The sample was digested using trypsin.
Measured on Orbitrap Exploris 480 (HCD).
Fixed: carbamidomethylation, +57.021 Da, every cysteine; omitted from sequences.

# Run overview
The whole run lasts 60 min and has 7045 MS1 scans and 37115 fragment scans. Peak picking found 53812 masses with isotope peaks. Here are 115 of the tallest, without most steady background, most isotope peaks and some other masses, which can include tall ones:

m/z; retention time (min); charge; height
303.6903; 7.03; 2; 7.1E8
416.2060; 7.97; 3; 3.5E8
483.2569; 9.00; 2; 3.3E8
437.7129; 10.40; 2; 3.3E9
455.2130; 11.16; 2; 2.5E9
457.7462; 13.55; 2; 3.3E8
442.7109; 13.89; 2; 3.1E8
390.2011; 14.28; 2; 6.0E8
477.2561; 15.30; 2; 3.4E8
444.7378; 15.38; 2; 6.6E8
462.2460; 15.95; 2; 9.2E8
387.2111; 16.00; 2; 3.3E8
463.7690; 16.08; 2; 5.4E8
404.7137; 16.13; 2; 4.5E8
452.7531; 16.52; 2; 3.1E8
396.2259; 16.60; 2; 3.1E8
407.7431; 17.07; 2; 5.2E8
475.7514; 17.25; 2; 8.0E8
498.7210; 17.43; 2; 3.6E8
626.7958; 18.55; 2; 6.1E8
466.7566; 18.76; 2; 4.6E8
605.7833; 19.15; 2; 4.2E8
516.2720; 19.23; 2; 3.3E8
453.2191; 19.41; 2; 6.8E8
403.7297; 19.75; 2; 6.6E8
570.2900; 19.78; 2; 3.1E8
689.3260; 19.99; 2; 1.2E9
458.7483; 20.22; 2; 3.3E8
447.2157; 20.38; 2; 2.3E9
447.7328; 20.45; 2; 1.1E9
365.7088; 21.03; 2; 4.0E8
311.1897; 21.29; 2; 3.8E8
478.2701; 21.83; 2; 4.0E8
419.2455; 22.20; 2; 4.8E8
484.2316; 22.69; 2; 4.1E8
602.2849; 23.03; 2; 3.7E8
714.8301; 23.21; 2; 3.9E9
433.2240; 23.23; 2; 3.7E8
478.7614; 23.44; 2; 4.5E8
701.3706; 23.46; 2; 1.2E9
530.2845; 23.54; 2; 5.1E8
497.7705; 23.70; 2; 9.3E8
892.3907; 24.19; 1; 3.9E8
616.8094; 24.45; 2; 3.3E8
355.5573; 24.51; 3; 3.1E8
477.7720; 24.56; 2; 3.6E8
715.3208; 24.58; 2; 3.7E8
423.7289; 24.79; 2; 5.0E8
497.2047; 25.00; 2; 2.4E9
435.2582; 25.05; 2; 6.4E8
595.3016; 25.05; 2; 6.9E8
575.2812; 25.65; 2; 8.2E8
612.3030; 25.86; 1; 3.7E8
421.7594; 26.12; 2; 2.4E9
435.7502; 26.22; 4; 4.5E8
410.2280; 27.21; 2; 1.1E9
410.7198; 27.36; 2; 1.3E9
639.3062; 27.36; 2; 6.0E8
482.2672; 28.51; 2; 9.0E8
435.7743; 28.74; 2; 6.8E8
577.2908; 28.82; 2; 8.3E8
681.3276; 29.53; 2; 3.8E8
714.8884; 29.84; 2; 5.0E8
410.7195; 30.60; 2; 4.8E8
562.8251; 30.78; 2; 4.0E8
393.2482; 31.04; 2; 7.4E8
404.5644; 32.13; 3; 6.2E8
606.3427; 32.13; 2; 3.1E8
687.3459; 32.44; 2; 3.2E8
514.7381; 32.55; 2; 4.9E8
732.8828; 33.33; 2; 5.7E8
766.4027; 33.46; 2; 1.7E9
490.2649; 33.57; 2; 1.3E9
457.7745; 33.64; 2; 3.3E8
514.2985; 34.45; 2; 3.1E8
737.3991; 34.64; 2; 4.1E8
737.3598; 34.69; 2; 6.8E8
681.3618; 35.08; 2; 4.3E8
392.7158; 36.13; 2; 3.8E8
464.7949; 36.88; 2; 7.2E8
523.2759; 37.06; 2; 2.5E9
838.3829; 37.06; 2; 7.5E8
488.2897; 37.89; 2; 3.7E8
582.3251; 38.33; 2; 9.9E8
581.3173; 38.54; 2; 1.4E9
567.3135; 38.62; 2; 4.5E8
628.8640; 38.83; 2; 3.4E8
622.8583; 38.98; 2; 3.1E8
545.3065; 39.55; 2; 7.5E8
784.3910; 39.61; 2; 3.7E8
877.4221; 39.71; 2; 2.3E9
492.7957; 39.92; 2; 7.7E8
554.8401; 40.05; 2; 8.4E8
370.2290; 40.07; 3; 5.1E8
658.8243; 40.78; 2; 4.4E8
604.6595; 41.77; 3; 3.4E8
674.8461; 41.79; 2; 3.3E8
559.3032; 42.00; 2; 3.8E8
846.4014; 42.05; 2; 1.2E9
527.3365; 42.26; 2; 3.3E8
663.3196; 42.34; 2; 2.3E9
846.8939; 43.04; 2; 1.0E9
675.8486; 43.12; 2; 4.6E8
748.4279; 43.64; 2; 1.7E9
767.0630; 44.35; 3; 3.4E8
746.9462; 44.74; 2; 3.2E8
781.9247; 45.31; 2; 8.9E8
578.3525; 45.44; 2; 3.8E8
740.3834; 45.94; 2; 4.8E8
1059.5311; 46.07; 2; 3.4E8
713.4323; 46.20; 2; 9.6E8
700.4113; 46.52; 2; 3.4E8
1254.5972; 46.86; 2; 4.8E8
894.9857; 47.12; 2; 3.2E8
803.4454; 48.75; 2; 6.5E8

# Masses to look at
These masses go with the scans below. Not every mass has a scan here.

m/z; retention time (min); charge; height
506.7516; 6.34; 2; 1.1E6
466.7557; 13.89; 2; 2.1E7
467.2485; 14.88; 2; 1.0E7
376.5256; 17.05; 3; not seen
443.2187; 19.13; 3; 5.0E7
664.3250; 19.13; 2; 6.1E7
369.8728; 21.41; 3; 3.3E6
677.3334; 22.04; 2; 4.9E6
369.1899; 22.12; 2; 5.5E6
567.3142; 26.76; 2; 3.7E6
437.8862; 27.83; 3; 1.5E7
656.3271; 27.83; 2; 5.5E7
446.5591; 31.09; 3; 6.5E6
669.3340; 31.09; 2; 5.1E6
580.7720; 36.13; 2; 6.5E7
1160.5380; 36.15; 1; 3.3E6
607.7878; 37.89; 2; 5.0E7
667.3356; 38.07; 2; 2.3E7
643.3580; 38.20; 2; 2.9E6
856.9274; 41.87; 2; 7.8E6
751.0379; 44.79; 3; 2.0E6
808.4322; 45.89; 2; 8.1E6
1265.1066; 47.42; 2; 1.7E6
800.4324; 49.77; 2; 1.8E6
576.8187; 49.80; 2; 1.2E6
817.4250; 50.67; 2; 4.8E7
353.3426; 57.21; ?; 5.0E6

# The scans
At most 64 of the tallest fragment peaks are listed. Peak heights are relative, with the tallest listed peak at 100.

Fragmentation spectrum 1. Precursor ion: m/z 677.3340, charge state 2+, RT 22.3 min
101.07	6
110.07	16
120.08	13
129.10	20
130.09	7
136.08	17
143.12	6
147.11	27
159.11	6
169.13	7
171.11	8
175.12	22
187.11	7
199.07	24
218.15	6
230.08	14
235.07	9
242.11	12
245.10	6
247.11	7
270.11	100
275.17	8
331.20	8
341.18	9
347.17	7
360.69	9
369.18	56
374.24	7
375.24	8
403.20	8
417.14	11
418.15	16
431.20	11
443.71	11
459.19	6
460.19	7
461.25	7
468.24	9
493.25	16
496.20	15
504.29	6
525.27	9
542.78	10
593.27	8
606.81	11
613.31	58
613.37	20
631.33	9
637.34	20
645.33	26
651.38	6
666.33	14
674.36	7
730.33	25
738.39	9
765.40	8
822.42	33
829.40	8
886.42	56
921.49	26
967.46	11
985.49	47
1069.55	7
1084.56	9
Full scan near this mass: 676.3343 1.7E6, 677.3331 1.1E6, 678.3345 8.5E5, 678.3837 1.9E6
Suggested sequence: [Delta:H(2)C(2)]-DGAVVGVHM[Oxidation]VGDR
Assignment confidence: good
Other contenders: none found
Labelled peaks:
- 175.12: y1
- 347.17: y3
- 593.27: y5
- 730.33: y6
- 829.40: y7
- 886.42: y8
- 443.71: y8^2
- 985.49: y9
- 493.25: y9^2
- 1084.56: y10
- 542.78: y10^2
- 606.81: y12^2
- 199.07: b2
- 270.11: b3
- 369.18: b4
- 468.24: b5
- 525.27: b6
- 666.33: y6-64
- 765.40: y7-64
- 822.42: y8-64
- 921.49: y9-64
- 461.25: y9-64^2
- 242.11: a3
- 341.18: a4
- 645.33: parent-64^2
- 143.12: int(AV-28)
- 171.11: int(AV)
- 247.11: int(M[Oxidation]V)
- 110.07: immonium H

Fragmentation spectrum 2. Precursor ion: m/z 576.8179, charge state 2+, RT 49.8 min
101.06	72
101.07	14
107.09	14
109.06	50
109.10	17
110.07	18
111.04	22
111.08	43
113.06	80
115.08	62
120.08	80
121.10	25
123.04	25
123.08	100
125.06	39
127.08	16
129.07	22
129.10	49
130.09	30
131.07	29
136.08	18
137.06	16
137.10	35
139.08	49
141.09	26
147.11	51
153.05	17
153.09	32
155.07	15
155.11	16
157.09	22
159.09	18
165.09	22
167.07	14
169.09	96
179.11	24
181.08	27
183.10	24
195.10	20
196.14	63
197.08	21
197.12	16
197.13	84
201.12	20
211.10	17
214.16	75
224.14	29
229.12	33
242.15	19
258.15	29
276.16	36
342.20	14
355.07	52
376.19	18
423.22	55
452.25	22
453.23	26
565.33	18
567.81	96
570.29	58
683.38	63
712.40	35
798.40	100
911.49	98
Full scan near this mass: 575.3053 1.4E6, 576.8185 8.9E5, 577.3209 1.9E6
Suggested sequence: QILDLFFEK
Assignment confidence: firm
Other contenders: none found
Labelled peaks:
- 147.11: y1
- 276.16: y2
- 423.22: y3
- 570.29: y4
- 683.38: y5
- 798.40: y6
- 911.49: y7
- 242.15: b2
- 129.10: y1-18
- 130.09: y1-17
- 258.15: y2-18
- 224.14: b2-18
- 452.25: b4-18
- 453.23: b4-17
- 565.33: b5-18
- 712.40: b6-18
- 101.07: a1
- 214.16: a2
- 567.81: parent-18^2
- 342.20: int(ILD)
- 376.19: int(DLF)
- 120.08: immonium F

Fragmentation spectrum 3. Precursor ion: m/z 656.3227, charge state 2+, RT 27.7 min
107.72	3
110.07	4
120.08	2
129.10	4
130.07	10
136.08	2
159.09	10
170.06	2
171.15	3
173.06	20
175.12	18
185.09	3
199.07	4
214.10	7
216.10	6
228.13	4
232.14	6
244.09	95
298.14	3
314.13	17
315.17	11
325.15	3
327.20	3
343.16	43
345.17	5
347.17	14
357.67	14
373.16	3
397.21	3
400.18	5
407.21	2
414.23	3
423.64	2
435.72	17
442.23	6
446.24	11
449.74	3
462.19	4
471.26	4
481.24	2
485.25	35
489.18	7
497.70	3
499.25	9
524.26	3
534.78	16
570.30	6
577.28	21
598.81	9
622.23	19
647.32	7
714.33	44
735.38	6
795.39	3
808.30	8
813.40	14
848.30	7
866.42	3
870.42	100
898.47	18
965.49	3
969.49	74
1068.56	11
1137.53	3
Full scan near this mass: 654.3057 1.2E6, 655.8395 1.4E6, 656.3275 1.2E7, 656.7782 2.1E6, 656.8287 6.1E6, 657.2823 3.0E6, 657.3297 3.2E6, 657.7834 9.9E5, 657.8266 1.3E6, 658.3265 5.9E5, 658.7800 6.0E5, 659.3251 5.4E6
Suggested sequence: DGAVVGVHMVGDR
Assignment confidence: good
Other contenders: none found
Labelled peaks:
- 175.12: y1
- 347.17: y3
- 446.24: y4
- 577.28: y5
- 714.33: y6
- 357.67: y6^2
- 813.40: y7
- 407.21: y7^2
- 870.42: y8
- 435.72: y8^2
- 969.49: y9
- 485.25: y9^2
- 1068.56: y10
- 534.78: y10^2
- 570.30: y11^2
- 598.81: y12^2
- 173.06: b2
- 244.09: b3
- 343.16: b4
- 442.23: b5
- 499.25: b6
- 735.38: b8
- 866.42: b9
- 965.49: b10
- 1137.53: b12
- 795.39: y7-18
- 325.15: b4-18
- 481.24: b6-18
- 216.10: a3
- 315.17: a4
- 414.23: a5
- 471.26: a6
- 647.32: parent-18^2
- 228.13: int(GAV)
- 327.20: int(GAVV)
- 110.07: immonium H

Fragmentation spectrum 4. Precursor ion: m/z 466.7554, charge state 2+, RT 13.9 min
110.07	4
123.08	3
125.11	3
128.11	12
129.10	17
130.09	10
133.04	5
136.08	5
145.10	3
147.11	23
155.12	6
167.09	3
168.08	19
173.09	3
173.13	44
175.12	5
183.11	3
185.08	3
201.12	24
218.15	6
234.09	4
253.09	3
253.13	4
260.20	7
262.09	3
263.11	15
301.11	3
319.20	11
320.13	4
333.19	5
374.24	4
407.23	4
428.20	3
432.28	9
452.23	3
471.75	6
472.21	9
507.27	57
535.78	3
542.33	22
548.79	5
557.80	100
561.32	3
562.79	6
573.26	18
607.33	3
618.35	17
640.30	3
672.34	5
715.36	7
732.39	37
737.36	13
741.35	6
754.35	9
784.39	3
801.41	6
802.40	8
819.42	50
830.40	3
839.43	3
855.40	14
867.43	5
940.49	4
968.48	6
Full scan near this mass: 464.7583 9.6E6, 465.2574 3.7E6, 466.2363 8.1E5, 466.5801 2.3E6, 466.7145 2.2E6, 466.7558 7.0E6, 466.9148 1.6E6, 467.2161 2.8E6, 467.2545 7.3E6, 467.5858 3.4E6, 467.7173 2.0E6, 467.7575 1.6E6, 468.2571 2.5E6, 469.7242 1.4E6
Suggested sequence: LSNGELTAK
Assignment confidence: firm
Other contenders: none found
Labelled peaks:
- 147.11: y1
- 218.15: y2
- 319.20: y3
- 432.28: y4
- 561.32: y5
- 618.35: y6
- 732.39: y7
- 819.42: y8
- 201.12: b2
- 715.36: b7
- 129.10: y1-18
- 130.09: y1-17
- 801.41: y8-18
- 802.40: y8-17
- 183.11: b2-18
- 173.13: a2
- 301.11: int(NGE)

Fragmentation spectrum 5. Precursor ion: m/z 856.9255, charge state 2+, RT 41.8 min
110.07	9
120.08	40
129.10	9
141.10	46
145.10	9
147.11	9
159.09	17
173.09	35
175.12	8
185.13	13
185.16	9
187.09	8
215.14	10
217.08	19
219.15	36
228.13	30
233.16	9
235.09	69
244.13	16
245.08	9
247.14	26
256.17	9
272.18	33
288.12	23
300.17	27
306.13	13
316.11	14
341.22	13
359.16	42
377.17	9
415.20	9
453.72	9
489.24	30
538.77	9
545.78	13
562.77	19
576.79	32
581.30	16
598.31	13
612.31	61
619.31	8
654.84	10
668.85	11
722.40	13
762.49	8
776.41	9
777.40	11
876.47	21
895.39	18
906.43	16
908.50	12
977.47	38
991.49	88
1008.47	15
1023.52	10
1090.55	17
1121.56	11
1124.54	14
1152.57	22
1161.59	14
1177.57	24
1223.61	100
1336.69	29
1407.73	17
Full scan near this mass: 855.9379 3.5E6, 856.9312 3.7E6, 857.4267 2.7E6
Suggested sequence: VFPIHQSVDEAIAATD
Assignment confidence: firm
Other contenders: none found
Labelled peaks:
- 235.09: y2
- 306.13: y3
- 377.17: y4
- 247.14: b2
- 722.40: b6
- 908.50: b8
- 1023.52: b9
- 1152.57: b10
- 576.79: b10^2
- 1223.61: b11
- 612.31: b11^2
- 1336.69: b12
- 668.85: b12^2
- 1407.73: b13
- 217.08: y2-18
- 288.12: y3-18
- 359.16: y4-18
- 219.15: a2
- 145.10: int(AT-28)
- 173.09: int(AT)
- 185.13: int(AI)
- 244.13: int(AAT)
- 245.08: int(DE)
- 256.17: int(AIA)
- 316.11: int(DEA)
- 110.07: immonium H
- 120.08: immonium F

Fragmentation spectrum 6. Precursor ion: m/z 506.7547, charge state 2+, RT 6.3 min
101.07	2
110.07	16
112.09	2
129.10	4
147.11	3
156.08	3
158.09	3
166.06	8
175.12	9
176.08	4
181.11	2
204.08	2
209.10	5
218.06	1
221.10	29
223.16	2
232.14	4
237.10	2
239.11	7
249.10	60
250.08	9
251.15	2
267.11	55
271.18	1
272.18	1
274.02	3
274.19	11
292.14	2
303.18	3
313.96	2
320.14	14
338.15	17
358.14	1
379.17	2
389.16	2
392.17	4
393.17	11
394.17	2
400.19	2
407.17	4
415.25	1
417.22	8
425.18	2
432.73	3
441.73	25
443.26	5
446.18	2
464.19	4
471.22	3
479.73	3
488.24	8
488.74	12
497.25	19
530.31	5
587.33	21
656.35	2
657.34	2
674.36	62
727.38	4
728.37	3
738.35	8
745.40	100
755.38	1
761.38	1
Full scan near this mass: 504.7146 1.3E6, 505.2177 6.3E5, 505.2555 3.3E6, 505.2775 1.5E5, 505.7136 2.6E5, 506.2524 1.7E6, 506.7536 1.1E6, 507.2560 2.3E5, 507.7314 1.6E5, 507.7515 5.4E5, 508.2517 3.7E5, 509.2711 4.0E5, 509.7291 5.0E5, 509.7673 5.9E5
Suggested sequence: EHASGLNAGR with an M+1 precursor
Assignment confidence: firm
Other contenders: none found
Labelled peaks:
- 175.12: y1
- 232.14: y2
- 303.18: y3
- 417.22: y4
- 530.31: y5
- 587.33: y6
- 674.36: y7
- 745.40: y8
- 441.73: y9^2
- 267.11: b2
- 338.15: b3
- 425.18: b4
- 158.09: y1-17
- 400.19: y4-17
- 656.35: y7-18
- 727.38: y8-18
- 728.37: y8-17
- 432.73: y9-18^2
- 249.10: b2-18
- 320.14: b3-18
- 407.17: b4-18
- 464.19: b5-18
- 239.11: a2
- 497.25: parent-18^2
- 181.11: int(HA-28)
- 209.10: int(HA)
- 110.07: immonium H
- 112.09: immonium R-17

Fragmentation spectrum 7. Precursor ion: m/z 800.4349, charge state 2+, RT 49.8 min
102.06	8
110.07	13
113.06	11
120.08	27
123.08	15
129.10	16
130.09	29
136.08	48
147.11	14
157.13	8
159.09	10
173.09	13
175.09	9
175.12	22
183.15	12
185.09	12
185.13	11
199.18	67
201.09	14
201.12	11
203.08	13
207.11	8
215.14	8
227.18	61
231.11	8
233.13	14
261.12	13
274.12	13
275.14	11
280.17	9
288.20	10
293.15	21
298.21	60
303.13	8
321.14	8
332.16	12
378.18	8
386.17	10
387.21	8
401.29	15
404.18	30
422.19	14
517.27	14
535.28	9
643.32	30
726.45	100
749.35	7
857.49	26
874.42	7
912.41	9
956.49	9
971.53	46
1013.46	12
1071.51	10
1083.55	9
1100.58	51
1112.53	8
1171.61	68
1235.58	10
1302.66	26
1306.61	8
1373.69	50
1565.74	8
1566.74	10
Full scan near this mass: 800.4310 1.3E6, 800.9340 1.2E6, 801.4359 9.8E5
Suggested sequence: LIAMAENMPIDILR
Assignment confidence: firm
Other contenders: none found
Labelled peaks:
- 175.12: y1
- 288.20: y2
- 401.29: y3
- 726.45: y6
- 857.49: y7
- 971.53: y8
- 1100.58: y9
- 1171.61: y10
- 1302.66: y11
- 1373.69: y12
- 227.18: b2
- 298.21: b3
- 874.42: b8
- 1083.55: y9-17
- 643.32: y11-17^2
- 199.18: a2
- 157.13: int(IA-28)
- 173.09: int(AE-28)
- 175.09: int(AM-28)
- 185.13: int(IA)
- 201.09: int(AE)
- 203.08: int(AM)
- 274.12: int(AMA)
- 387.21: int(IAMA)
- 102.06: immonium E

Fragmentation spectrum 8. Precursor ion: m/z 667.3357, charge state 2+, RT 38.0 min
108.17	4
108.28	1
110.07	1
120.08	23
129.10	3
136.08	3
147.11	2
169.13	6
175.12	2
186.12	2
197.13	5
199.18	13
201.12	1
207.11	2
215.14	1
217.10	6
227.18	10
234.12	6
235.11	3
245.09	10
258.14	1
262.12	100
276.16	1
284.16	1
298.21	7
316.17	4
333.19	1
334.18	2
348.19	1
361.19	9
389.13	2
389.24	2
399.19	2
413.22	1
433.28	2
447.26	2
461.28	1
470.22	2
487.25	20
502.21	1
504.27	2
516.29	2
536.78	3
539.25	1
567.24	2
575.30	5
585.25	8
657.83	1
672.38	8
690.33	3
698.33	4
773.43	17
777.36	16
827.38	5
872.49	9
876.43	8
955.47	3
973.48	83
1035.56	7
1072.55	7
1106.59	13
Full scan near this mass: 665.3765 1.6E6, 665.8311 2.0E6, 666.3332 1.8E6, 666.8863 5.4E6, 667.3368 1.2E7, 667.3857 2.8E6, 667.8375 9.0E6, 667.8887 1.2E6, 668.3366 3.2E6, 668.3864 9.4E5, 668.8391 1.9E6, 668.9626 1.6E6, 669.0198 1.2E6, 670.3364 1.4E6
Suggested sequence: FNVPVSDADIEK
Assignment confidence: firm
Other contenders: none found
Labelled peaks:
- 147.11: y1
- 276.16: y2
- 389.24: y3
- 504.27: y4
- 575.30: y5
- 690.33: y6
- 777.36: y7
- 876.43: y8
- 973.48: y9
- 487.25: y9^2
- 1072.55: y10
- 536.78: y10^2
- 262.12: b2
- 361.19: b3
- 129.10: y1-18
- 258.14: y2-18
- 955.47: y9-18
- 245.09: b2-17
- 234.12: a2
- 333.19: a3
- 169.13: int(VP-28)
- 197.13: int(VP)
- 284.16: int(PVS)
- 389.13: int(SDAD)
- 399.19: int(PVSD)
- 470.22: int(PVSDA)
- 585.25: int(PVSDAD)
- 120.08: immonium F
Probably co-isolated: LIAYVTGVQNVR (2+, m/z 666.89): y1 175.12, b2 227.18, b3 298.21, b4 461.28, y4 516.29, y6 672.38, y7 773.43, y8 872.49, y9 1035.56, y10 1106.59

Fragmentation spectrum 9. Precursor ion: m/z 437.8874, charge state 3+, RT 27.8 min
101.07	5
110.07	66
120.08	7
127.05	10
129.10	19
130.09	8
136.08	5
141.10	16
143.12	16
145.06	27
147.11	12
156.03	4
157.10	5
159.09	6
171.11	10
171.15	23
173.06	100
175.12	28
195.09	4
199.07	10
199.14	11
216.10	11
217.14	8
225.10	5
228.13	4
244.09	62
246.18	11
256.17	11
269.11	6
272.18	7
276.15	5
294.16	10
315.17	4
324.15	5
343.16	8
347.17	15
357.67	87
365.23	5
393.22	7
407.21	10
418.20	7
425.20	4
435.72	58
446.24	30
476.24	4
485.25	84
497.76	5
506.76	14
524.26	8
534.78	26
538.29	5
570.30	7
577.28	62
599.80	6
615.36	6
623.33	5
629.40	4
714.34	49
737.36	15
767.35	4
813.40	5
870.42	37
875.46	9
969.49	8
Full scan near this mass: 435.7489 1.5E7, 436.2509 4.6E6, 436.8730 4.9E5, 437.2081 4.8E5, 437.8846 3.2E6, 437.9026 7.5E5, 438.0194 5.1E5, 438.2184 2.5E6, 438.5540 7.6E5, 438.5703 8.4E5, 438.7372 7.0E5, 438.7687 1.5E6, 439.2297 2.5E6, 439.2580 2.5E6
The same neutral mass as scan 3, in a different charge state and at about the same time. The peaks in common include that scan's y7, y7^2, y8, y8^2, y9, y9^2, y10^2 and y11^2.
Suggested sequence: DGAVVGVHMVGDR
Assignment confidence: firm
Other contenders: none found
Labelled peaks:
- 175.12: y1
- 347.17: y3
- 446.24: y4
- 577.28: y5
- 714.34: y6
- 357.67: y6^2
- 813.40: y7
- 407.21: y7^2
- 870.42: y8
- 435.72: y8^2
- 969.49: y9
- 485.25: y9^2
- 534.78: y10^2
- 570.30: y11^2
- 173.06: b2
- 244.09: b3
- 343.16: b4
- 476.24: y9-18^2
- 145.06: a2
- 216.10: a3
- 315.17: a4
- 129.10: int(VG-28)
- 143.12: int(AV-28)
- 157.10: int(VG)
- 171.11: int(AV)
- 171.15: int(VV-28)
- 199.14: int(VV)
- 228.13: int(GAV)
- 256.17: int(VVG)
- 269.11: int(HM)
- 294.16: int(GVH)
- 393.22: int(VGVH)
- 425.20: int(GVHM)
- 110.07: immonium H

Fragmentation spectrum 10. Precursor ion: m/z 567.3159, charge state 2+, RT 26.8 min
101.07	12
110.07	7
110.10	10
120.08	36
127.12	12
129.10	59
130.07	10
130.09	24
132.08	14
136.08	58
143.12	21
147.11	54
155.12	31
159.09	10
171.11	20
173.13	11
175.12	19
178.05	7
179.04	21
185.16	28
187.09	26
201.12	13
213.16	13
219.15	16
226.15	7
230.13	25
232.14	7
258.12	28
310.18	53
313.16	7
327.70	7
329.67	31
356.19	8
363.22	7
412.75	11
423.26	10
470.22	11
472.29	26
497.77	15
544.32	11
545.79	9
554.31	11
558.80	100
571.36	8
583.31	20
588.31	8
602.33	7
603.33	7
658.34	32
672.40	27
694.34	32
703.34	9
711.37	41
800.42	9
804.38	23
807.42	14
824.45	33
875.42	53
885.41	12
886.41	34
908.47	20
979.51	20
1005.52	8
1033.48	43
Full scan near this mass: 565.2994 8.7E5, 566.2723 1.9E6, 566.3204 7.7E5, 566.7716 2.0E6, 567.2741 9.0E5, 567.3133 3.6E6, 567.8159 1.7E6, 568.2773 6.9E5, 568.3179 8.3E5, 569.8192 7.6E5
Suggested sequence: [Delta:H(2)C(2)]-KADEIQIYK
Assignment confidence: good
Other contenders: none found
Labelled peaks:
- 147.11: y1
- 310.18: y2
- 423.26: y3
- 908.47: y7
- 979.51: y8
- 155.12: b1
- 226.15: b2
- 470.22: b4
- 583.31: b5
- 711.37: b6
- 356.19: b6^2
- 824.45: b7
- 129.10: y1-18
- 130.09: y1-17
- 694.34: b6-17
- 807.42: b7-17
- 127.12: a1
- 558.80: parent-17^2
- 101.07: immonium Q
- 136.08: immonium Y

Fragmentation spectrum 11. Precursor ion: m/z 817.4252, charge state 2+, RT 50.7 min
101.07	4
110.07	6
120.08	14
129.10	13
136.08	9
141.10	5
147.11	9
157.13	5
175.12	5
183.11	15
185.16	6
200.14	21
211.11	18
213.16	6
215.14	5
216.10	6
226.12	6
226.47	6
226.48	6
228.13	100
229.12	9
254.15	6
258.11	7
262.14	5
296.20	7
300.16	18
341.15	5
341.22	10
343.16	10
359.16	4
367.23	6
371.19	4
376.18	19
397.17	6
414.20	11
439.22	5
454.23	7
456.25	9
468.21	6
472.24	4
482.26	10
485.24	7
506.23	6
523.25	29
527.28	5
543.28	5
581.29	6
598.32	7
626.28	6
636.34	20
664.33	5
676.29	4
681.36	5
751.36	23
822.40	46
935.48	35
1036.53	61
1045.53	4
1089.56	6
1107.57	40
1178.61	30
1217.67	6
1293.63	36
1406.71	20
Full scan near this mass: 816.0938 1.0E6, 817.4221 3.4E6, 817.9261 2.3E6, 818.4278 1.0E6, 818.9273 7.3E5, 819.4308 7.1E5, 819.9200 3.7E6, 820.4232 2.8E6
Suggested sequence: LNLDAATLADIFNDK
Assignment confidence: firm
Other contenders: none found
Labelled peaks:
- 147.11: y1
- 262.14: y2
- 376.18: y3
- 523.25: y4
- 636.34: y5
- 751.36: y6
- 822.40: y7
- 935.48: y8
- 1036.53: y9
- 1107.57: y10
- 1178.61: y11
- 1293.63: y12
- 1406.71: y13
- 228.13: b2
- 341.22: b3
- 456.25: b4
- 527.28: b5
- 598.32: b6
- 129.10: y1-18
- 359.16: y3-17
- 506.23: y4-17
- 1089.56: y10-18
- 211.11: b2-17
- 439.22: b4-17
- 581.29: b6-17
- 681.36: b7-18
- 200.14: a2
- 215.14: int(TL)
- 229.12: int(LD)
- 258.11: int(DAA)
- 300.16: int(LDA)
- 343.16: int(NLD)
- 371.19: int(LDAA)
- 414.20: int(NLDA)
- 120.08: immonium F

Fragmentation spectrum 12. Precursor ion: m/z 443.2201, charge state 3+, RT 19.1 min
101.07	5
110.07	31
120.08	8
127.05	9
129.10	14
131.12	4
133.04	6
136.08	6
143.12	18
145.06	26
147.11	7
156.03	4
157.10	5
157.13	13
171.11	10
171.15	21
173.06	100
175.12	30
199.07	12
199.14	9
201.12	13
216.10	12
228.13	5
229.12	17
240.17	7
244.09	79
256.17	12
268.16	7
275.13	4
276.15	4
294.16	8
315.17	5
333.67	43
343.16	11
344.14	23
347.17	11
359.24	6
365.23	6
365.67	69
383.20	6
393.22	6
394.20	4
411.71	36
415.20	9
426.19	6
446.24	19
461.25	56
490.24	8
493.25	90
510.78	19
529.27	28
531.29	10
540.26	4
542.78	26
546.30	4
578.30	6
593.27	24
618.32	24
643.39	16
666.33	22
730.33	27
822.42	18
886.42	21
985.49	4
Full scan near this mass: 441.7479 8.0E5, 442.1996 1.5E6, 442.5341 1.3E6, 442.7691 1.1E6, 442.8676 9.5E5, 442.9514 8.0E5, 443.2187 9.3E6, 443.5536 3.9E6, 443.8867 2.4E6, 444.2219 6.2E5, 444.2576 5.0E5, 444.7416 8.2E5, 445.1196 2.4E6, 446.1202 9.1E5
Compared with scan 9, this peptide measures about 16.00 Da heavier. Recurring here: that scan's b2, b3, b4, y1, y3 and y4. Moved by the same mass, divided by the ion's charge: that scan's y5 to 593.27, y6 to 730.33, y6^2 to 365.67, y7^2 to 415.20, y8 to 886.42.
Suggested sequence: DGAVVGVHM[Oxidation]VGDR
Assignment confidence: firm
Other contenders: none found
Labelled peaks:
- 175.12: y1
- 347.17: y3
- 446.24: y4
- 593.27: y5
- 730.33: y6
- 365.67: y6^2
- 415.20: y7^2
- 886.42: y8
- 985.49: y9
- 493.25: y9^2
- 542.78: y10^2
- 578.30: y11^2
- 173.06: b2
- 244.09: b3
- 343.16: b4
- 529.27: y5-64
- 666.33: y6-64
- 333.67: y6-64^2
- 383.20: y7-64^2
- 822.42: y8-64
- 461.25: y9-64^2
- 510.78: y10-64^2
- 546.30: y11-64^2
- 145.06: a2
- 216.10: a3
- 315.17: a4
- 129.10: int(VG-28)
- 143.12: int(AV-28)
- 157.10: int(VG)
- 171.11: int(AV)
- 171.15: int(VV-28)
- 199.14: int(VV)
- 228.13: int(GAV)
- 256.17: int(VVG)
- 294.16: int(GVH)
- 393.22: int(VGVH)
- 110.07: immonium H

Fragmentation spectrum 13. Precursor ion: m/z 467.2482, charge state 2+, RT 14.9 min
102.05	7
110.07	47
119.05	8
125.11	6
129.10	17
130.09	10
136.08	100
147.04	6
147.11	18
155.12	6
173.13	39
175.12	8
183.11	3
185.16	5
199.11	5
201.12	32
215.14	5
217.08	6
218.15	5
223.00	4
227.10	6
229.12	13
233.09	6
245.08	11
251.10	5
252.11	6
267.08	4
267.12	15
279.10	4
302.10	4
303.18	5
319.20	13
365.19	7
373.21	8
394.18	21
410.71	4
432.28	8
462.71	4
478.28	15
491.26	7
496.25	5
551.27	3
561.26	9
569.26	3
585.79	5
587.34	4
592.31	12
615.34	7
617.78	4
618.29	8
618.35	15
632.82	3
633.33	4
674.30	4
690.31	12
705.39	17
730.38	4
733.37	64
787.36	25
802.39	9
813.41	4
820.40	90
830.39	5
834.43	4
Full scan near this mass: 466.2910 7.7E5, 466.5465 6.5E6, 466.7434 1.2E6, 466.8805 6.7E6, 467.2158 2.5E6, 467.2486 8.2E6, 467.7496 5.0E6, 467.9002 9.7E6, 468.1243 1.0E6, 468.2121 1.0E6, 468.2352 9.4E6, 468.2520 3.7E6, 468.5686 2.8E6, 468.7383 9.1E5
Compared with scan 4, this peptide measures about 0.99 Da heavier. Shared peaks include scan 4's b2, y1, y2, y3, y4 and y6. Moved by the same mass: scan 4's y7 to 733.37, y8 to 820.40.
Suggested sequence: LSN[Deamidated]GELTAK
Assignment confidence: firm
Other contenders: none found
Labelled peaks:
- 147.11: y1
- 218.15: y2
- 319.20: y3
- 432.28: y4
- 618.35: y6
- 733.37: y7
- 820.40: y8
- 410.71: y8^2
- 201.12: b2
- 129.10: y1-18
- 130.09: y1-17
- 802.39: y8-18
- 183.11: b2-18
- 173.13: a2
- 302.10: int(N[Deamidated]GE)
- 102.05: immonium E

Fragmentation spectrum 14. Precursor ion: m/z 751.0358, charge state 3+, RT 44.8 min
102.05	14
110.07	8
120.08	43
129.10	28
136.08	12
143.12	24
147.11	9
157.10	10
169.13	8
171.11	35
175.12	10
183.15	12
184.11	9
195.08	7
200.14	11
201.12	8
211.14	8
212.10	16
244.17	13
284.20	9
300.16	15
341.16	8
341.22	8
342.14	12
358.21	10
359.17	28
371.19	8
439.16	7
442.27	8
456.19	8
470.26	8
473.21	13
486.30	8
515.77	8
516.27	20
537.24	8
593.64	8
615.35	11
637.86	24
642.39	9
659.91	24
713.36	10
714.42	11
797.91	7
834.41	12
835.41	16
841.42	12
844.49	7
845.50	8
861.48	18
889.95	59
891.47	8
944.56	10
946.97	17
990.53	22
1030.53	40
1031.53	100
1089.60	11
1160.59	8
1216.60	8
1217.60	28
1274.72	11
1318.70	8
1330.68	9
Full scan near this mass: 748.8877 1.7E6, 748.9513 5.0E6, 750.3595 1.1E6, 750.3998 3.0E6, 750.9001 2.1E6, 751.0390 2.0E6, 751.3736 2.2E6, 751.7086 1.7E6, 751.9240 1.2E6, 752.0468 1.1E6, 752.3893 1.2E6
Suggested sequence: NPFNPSFETGAVEFVEKNPK
Assignment confidence: firm
Other contenders: none found
Labelled peaks:
- 147.11: y1
- 244.17: y2
- 358.21: y3
- 486.30: y4
- 615.35: y5
- 714.42: y6
- 861.48: y7
- 990.53: y8
- 1089.60: y9
- 1318.70: y12
- 797.91: y14^2
- 841.42: y15^2
- 889.95: y16^2
- 946.97: y17^2
- 212.10: b2
- 359.17: b3
- 473.21: b4
- 129.10: y1-18
- 195.08: b2-17
- 341.16: b3-18
- 342.14: b3-17
- 456.19: b4-17
- 184.11: a2
- 300.16: int(AVE)
- 102.05: immonium E
- 120.08: immonium F

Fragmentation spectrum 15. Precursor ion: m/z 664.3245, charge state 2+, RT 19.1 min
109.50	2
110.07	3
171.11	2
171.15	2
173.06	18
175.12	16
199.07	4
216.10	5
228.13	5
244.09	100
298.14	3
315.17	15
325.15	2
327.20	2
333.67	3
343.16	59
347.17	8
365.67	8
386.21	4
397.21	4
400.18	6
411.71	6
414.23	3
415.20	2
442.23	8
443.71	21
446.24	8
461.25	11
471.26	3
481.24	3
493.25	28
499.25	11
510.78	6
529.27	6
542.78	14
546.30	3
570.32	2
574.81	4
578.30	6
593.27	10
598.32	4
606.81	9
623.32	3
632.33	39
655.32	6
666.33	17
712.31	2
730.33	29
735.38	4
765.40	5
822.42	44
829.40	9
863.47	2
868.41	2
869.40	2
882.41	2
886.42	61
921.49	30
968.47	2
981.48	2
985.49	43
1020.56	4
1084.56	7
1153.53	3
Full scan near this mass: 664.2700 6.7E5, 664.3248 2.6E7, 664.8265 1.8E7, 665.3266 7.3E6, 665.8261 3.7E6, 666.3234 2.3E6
Same neutral mass as scan 12, at another charge and at about the same time. The peaks in common include scan 12's y6, y6^2, y7^2, y8, y9, y9^2, y10^2 and y11^2.
Suggested sequence: DGAVVGVHM[Oxidation]VGDR
Assignment confidence: firm
Other contenders: none found
Labelled peaks:
- 175.12: y1
- 347.17: y3
- 446.24: y4
- 593.27: y5
- 730.33: y6
- 365.67: y6^2
- 829.40: y7
- 415.20: y7^2
- 886.42: y8
- 443.71: y8^2
- 985.49: y9
- 493.25: y9^2
- 1084.56: y10
- 542.78: y10^2
- 578.30: y11^2
- 606.81: y12^2
- 173.06: b2
- 244.09: b3
- 343.16: b4
- 442.23: b5
- 499.25: b6
- 598.32: b7
- 735.38: b8
- 882.41: b9
- 981.48: b10
- 1153.53: b12
- 529.27: y5-64
- 666.33: y6-64
- 333.67: y6-64^2
- 765.40: y7-64
- 822.42: y8-64
- 868.41: y8-18
- 869.40: y8-17
- 411.71: y8-64^2
- 921.49: y9-64
- 968.47: y9-17
- 461.25: y9-64^2
- 1020.56: y10-64
- 510.78: y10-64^2
- 546.30: y11-64^2
- 574.81: y12-64^2
- 325.15: b4-18
- 481.24: b6-18
- 216.10: a3
- 315.17: a4
- 414.23: a5
- 471.26: a6
- 570.32: a7
- 632.33: parent-64^2
- 655.32: parent-18^2
- 171.11: int(AV)
- 228.13: int(GAV)
- 327.20: int(GAVV)
- 110.07: immonium H

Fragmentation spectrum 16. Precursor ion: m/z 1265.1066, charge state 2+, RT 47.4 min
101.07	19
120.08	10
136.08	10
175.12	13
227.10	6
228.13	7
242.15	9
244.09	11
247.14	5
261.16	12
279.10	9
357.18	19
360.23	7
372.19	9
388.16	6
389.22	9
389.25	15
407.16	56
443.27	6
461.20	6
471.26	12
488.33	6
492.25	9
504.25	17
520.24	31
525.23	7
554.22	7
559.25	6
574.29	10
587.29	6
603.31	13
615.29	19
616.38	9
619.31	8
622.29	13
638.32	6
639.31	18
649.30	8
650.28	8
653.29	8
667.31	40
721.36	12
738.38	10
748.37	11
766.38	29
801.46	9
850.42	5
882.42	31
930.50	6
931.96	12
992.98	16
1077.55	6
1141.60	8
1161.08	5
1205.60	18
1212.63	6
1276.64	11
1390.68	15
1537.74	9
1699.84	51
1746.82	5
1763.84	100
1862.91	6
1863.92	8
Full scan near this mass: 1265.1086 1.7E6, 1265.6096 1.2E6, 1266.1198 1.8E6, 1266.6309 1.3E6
Suggested sequence: YDQLFVPEFNAGAM[Oxidation]ENAGAVTIR
Assignment confidence: good
Other contenders: YDQLFVPEFNAGAM[Oxidation]ENAGAVTLR [speculative]
These differ only by I and L, which have the same mass.
Labelled peaks under the best match:
- 175.12: y1
- 389.25: y3
- 616.38: y6
- 801.46: y8
- 930.50: y9
- 1077.55: y10
- 1205.60: y12
- 1276.64: y13
- 1390.68: y14
- 1537.74: y15
- 1763.84: y17
- 882.42: y17^2
- 1862.91: y18
- 931.96: y18^2
- 279.10: b2
- 407.16: b3
- 520.24: b4
- 667.31: b5
- 766.38: b6
- 1141.60: y12-64
- 1212.63: y13-64
- 1699.84: y17-64
- 1746.82: y17-17
- 850.42: y17-64^2
- 649.30: b5-18
- 650.28: b5-17
- 748.37: b6-18
- 492.25: a4
- 639.31: a5
- 738.38: a6
- 227.10: int(PE)
- 228.13: int(GAV)
- 242.15: int(QL)
- 244.09: int(DQ)
- 247.14: int(FV)
- 261.16: int(LF)
- 357.18: int(DQL)
- 360.23: int(LFV)
- 389.22: int(QLF)
- 504.25: int(DQLF)
- 559.25: int(PEFNA)
- 101.07: immonium Q
- 120.08: immonium F
- 136.08: immonium Y
- 1863.92: y18+i

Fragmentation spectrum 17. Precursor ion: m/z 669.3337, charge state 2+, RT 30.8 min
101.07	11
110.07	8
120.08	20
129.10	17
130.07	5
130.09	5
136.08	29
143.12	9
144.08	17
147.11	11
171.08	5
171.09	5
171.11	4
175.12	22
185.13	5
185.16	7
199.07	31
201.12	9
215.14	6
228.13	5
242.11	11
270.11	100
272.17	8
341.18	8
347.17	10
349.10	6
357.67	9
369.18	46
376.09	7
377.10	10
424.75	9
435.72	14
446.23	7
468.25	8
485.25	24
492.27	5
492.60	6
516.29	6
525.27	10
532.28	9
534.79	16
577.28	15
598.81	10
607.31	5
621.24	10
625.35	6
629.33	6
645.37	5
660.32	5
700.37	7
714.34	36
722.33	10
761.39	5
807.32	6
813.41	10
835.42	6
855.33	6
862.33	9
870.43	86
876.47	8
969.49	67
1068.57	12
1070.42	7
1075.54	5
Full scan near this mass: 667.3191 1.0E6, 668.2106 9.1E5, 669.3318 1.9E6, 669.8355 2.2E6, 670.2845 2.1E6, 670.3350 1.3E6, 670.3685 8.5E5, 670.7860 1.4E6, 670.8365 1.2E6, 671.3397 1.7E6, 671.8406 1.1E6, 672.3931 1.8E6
Relative to scan 1, the neutral mass is about 16.00 Da lighter. Shared peaks include that scan's b2, b3, b4, b5, b6, y1 and y3. Shifted by that mass, divided by the ion's charge: scan 1's y5 to 577.28, y6 to 714.34, y7 to 813.41, y8 to 870.43, y8^2 to 435.72.
Suggested sequence: [Delta:H(2)C(2)]-DGAVVGVHMVGDR
Assignment confidence: good
Other contenders: none found
Labelled peaks:
- 175.12: y1
- 347.17: y3
- 446.23: y4
- 577.28: y5
- 714.34: y6
- 357.67: y6^2
- 813.41: y7
- 870.43: y8
- 435.72: y8^2
- 969.49: y9
- 485.25: y9^2
- 1068.57: y10
- 534.79: y10^2
- 598.81: y12^2
- 199.07: b2
- 270.11: b3
- 369.18: b4
- 468.25: b5
- 525.27: b6
- 761.39: b8
- 171.08: a2
- 242.11: a3
- 341.18: a4
- 143.12: int(AV-28)
- 171.11: int(AV)
- 228.13: int(GAV)
- 110.07: immonium H

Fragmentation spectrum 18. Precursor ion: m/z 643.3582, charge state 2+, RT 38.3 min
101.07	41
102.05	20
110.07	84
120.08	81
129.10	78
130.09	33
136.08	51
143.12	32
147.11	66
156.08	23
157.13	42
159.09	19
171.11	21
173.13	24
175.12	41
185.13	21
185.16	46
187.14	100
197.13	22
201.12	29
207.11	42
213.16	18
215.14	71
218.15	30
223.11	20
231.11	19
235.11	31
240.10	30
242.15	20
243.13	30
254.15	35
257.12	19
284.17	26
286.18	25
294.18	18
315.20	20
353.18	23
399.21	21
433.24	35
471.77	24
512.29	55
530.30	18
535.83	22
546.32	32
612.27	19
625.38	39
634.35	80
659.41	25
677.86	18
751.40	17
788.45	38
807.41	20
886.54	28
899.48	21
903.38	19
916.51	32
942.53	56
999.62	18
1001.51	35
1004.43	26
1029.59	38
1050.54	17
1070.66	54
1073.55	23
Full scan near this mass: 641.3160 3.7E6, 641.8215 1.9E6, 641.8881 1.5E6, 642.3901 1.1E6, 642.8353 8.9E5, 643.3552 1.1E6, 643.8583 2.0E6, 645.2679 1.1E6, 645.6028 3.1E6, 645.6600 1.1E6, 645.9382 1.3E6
Suggested sequence: QQLQEILSQAK
Assignment confidence: firm
Other contenders: none found
Labelled peaks:
- 147.11: y1
- 218.15: y2
- 433.24: y4
- 546.32: y5
- 659.41: y6
- 788.45: y7
- 916.51: y8
- 1029.59: y9
- 257.12: b2
- 129.10: y1-18
- 130.09: y1-17
- 201.12: y2-17
- 899.48: y8-17
- 240.10: b2-17
- 353.18: b3-17
- 101.07: a1
- 634.35: parent-18^2
- 102.05: immonium E

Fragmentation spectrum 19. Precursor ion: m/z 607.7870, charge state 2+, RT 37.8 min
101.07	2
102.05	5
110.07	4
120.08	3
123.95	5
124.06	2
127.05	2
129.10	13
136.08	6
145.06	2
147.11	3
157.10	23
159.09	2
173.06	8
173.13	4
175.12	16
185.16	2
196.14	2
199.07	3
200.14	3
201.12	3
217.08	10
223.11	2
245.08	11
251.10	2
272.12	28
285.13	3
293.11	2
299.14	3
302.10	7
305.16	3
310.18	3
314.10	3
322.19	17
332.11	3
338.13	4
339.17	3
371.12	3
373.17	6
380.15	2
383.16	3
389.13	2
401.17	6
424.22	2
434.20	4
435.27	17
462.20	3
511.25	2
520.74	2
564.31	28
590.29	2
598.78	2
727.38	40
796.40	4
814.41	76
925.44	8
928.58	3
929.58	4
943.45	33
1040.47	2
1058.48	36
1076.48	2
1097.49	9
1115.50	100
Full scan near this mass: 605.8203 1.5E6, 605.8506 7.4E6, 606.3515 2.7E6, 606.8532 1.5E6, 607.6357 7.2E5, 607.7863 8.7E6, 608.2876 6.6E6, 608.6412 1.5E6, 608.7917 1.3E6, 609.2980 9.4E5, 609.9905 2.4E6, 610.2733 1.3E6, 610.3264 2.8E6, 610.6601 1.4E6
Suggested sequence: VGDESYEIFR
Assignment confidence: firm
Other contenders: none found
Labelled peaks:
- 175.12: y1
- 322.19: y2
- 435.27: y3
- 564.31: y4
- 727.38: y5
- 814.41: y6
- 943.45: y7
- 1058.48: y8
- 1115.50: y9
- 157.10: b2
- 272.12: b3
- 401.17: b4
- 1040.47: b9
- 305.16: y2-17
- 796.40: y6-18
- 925.44: y7-18
- 520.74: y8-18^2
- 1097.49: y9-18
- 383.16: b4-18
- 129.10: a2
- 373.17: a4
- 598.78: parent-18^2
- 145.06: int(GD-28)
- 173.06: int(GD)
- 199.07: int(ES-18)
- 217.08: int(ES)
- 223.11: int(SY-28)
- 245.08: int(DE)
- 251.10: int(SY)
- 293.11: int(YE)
- 302.10: int(GDE)
- 314.10: int(DES-18)
- 332.11: int(DES)
- 380.15: int(ESY)
- 389.13: int(GDES)
- 102.05: immonium E
- 120.08: immonium F
- 136.08: immonium Y

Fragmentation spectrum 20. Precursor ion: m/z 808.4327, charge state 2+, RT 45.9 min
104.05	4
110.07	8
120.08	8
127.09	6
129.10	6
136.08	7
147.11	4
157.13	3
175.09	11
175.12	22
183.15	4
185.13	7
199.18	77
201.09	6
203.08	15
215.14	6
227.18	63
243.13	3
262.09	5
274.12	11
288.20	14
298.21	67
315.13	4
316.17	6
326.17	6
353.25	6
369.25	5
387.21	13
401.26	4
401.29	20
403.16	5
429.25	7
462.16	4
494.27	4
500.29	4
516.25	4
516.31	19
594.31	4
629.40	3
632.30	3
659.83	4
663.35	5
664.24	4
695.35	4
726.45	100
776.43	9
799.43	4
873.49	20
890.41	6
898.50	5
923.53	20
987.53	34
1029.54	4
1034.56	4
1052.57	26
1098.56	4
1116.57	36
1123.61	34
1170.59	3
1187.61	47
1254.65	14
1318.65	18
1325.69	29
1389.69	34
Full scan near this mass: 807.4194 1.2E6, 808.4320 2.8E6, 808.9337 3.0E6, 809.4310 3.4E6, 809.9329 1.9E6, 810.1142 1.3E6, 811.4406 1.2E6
Compared with scan 7, the neutral mass is about 16.00 Da heavier. Shared peaks include that scan's b2, b3, y1, y2, y3 and y6. Shifted by that mass: that scan's b8 to 890.41, y7 to 873.49, y8 to 987.53, y9 to 1116.57, y10 to 1187.61.
Suggested sequence: LIAMAENM[Oxidation]PIDILR
Assignment confidence: firm
Other contenders: none found
Labelled peaks:
- 175.12: y1
- 288.20: y2
- 401.29: y3
- 516.31: y4
- 629.40: y5
- 726.45: y6
- 873.49: y7
- 987.53: y8
- 494.27: y8^2
- 1116.57: y9
- 1187.61: y10
- 594.31: y10^2
- 1318.65: y11
- 659.83: y11^2
- 1389.69: y12
- 695.35: y12^2
- 227.18: b2
- 298.21: b3
- 429.25: b4
- 500.29: b5
- 890.41: b8
- 923.53: y8-64
- 1052.57: y9-64
- 1098.56: y9-18
- 1123.61: y10-64
- 1170.59: y10-17
- 1254.65: y11-64
- 1325.69: y12-64
- 663.35: y12-64^2
- 199.18: a2
- 401.26: a4
- 776.43: parent-64^2
- 799.43: parent-18^2
- 157.13: int(IA-28)
- 175.09: int(AM-28)
- 185.13: int(IA)
- 201.09: int(AE)
- 203.08: int(AM)
- 262.09: int(NM[Oxidation])
- 274.12: int(AMA)
- 315.13: int(AEN)
- 316.17: int(IAM)
- 326.17: int(PID)
- 387.21: int(IAMA)
- 403.16: int(AMAE)
- 462.16: int(AENM[Oxidation])
- 104.05: immonium M

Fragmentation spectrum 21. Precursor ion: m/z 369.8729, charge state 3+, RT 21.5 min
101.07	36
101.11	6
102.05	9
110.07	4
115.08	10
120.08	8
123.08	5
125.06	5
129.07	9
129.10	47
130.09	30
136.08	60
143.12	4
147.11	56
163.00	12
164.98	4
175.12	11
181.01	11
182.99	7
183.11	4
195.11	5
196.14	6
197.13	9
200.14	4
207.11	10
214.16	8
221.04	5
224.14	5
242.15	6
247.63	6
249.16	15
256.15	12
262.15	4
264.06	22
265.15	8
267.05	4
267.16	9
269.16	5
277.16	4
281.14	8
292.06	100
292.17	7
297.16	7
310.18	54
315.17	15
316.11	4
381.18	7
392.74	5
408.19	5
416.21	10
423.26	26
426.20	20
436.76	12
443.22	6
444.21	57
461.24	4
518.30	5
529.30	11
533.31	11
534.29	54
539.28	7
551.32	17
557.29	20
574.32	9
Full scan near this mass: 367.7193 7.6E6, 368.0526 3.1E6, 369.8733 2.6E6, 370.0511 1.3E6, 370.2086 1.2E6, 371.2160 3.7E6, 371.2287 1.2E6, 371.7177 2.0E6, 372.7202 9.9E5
Against scan 10, this peptide measures about 26.02 Da lighter. The peaks in common include scan 10's y1, y2 and y3. Shifted by that mass: scan 10's b2 to 200.14, b4 to 444.21, b5 to 557.29.
Suggested sequence: KADEIQIYK
Assignment confidence: firm
Other contenders: none found
Labelled peaks:
- 147.11: y1
- 310.18: y2
- 423.26: y3
- 551.32: y4
- 265.15: y6^3
- 200.14: b2
- 315.17: b3
- 444.21: b4
- 557.29: b5
- 129.10: y1-18
- 130.09: y1-17
- 292.17: y2-18
- 533.31: y4-18
- 534.29: y4-17
- 183.11: b2-17
- 297.16: b3-18
- 426.20: b4-18
- 539.28: b5-18
- 101.11: a1
- 416.21: a4
- 529.30: a5
- 214.16: int(IQ-28)
- 242.15: int(IQ)
- 249.16: int(IY-28)
- 277.16: int(IY)
- 316.11: int(ADE)
- 518.30: int(IQIY)
- 101.07: immonium Q
- 102.05: immonium E
- 136.08: immonium Y

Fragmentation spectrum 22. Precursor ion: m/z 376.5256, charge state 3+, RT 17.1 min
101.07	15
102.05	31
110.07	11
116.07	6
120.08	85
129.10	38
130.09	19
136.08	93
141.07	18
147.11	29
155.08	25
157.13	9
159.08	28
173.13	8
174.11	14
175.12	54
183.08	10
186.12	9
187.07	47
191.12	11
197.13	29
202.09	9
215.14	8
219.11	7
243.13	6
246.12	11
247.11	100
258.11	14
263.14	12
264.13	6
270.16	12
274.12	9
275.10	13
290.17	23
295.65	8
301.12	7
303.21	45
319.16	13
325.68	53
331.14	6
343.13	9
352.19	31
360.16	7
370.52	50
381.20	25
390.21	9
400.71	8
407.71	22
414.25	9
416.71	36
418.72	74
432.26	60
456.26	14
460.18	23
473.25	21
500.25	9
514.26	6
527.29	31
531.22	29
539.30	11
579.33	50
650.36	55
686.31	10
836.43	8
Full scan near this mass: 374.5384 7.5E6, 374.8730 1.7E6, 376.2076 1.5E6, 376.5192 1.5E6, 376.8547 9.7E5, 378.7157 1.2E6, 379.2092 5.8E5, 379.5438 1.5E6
Suggested sequence: no reliable match

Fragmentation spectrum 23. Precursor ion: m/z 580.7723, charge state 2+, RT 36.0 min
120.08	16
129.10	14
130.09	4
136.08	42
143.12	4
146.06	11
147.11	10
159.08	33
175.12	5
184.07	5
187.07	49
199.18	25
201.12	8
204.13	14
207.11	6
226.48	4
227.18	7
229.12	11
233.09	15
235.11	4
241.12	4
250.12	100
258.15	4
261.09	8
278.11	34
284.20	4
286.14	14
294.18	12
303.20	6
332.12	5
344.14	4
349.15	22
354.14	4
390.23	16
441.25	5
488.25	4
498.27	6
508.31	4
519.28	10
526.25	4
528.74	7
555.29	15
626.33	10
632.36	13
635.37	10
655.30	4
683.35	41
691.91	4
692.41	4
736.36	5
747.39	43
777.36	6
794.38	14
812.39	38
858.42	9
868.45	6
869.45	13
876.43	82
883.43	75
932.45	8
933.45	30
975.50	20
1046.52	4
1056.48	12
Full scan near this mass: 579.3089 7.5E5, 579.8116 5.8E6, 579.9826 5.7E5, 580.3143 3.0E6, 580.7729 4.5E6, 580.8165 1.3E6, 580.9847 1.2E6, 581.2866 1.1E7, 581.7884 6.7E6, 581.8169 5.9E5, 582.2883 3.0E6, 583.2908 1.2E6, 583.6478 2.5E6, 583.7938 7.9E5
Suggested sequence: NYAEGAGGFFK
Assignment confidence: firm
Other contenders: none found
Labelled peaks:
- 147.11: y1
- 294.18: y2
- 441.25: y3
- 498.27: y4
- 555.29: y5
- 626.33: y6
- 683.35: y7
- 812.39: y8
- 883.43: y9
- 278.11: b2
- 349.15: b3
- 129.10: y1-18
- 130.09: y1-17
- 794.38: y8-18
- 261.09: b2-17
- 332.12: b3-17
- 250.12: a2
- 207.11: int(YA-28)
- 235.11: int(YA)
- 120.08: immonium F
- 136.08: immonium Y
Probably co-isolated: DAVEDLESVGK (2+, m/z 581.29): b2 187.07, y2 204.13, b3 286.14, y3 303.20, y4 390.23, y5 519.28, y6 632.36, y7 747.39, y8 876.43, y9 975.50

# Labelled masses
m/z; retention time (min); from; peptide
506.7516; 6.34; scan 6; EHASGLNAGR with an M+1 precursor
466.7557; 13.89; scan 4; LSNGELTAK
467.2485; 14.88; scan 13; LSN[Deamidated]GELTAK
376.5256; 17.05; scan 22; no label
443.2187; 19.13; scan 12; DGAVVGVHM[Oxidation]VGDR
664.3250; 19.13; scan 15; DGAVVGVHM[Oxidation]VGDR
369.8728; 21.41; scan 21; KADEIQIYK
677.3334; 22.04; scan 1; [Delta:H(2)C(2)]-DGAVVGVHM[Oxidation]VGDR
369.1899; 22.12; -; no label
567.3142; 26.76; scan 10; [Delta:H(2)C(2)]-KADEIQIYK
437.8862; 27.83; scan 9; DGAVVGVHMVGDR
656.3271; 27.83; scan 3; DGAVVGVHMVGDR
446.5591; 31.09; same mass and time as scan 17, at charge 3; [Delta:H(2)C(2)]-DGAVVGVHMVGDR
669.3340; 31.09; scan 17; [Delta:H(2)C(2)]-DGAVVGVHMVGDR
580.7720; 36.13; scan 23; NYAEGAGGFFK
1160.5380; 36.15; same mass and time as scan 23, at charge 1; NYAEGAGGFFK
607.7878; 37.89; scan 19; VGDESYEIFR
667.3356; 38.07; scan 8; FNVPVSDADIEK
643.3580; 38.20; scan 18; QQLQEILSQAK
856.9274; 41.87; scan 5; VFPIHQSVDEAIAATD
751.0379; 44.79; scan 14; NPFNPSFETGAVEFVEKNPK
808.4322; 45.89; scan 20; LIAMAENM[Oxidation]PIDILR
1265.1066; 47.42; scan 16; YDQLFVPEFNAGAM[Oxidation]ENAGAVTIR
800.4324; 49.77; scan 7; LIAMAENMPIDILR
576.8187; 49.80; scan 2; QILDLFFEK
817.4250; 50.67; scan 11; LNLDAATLADIFNDK
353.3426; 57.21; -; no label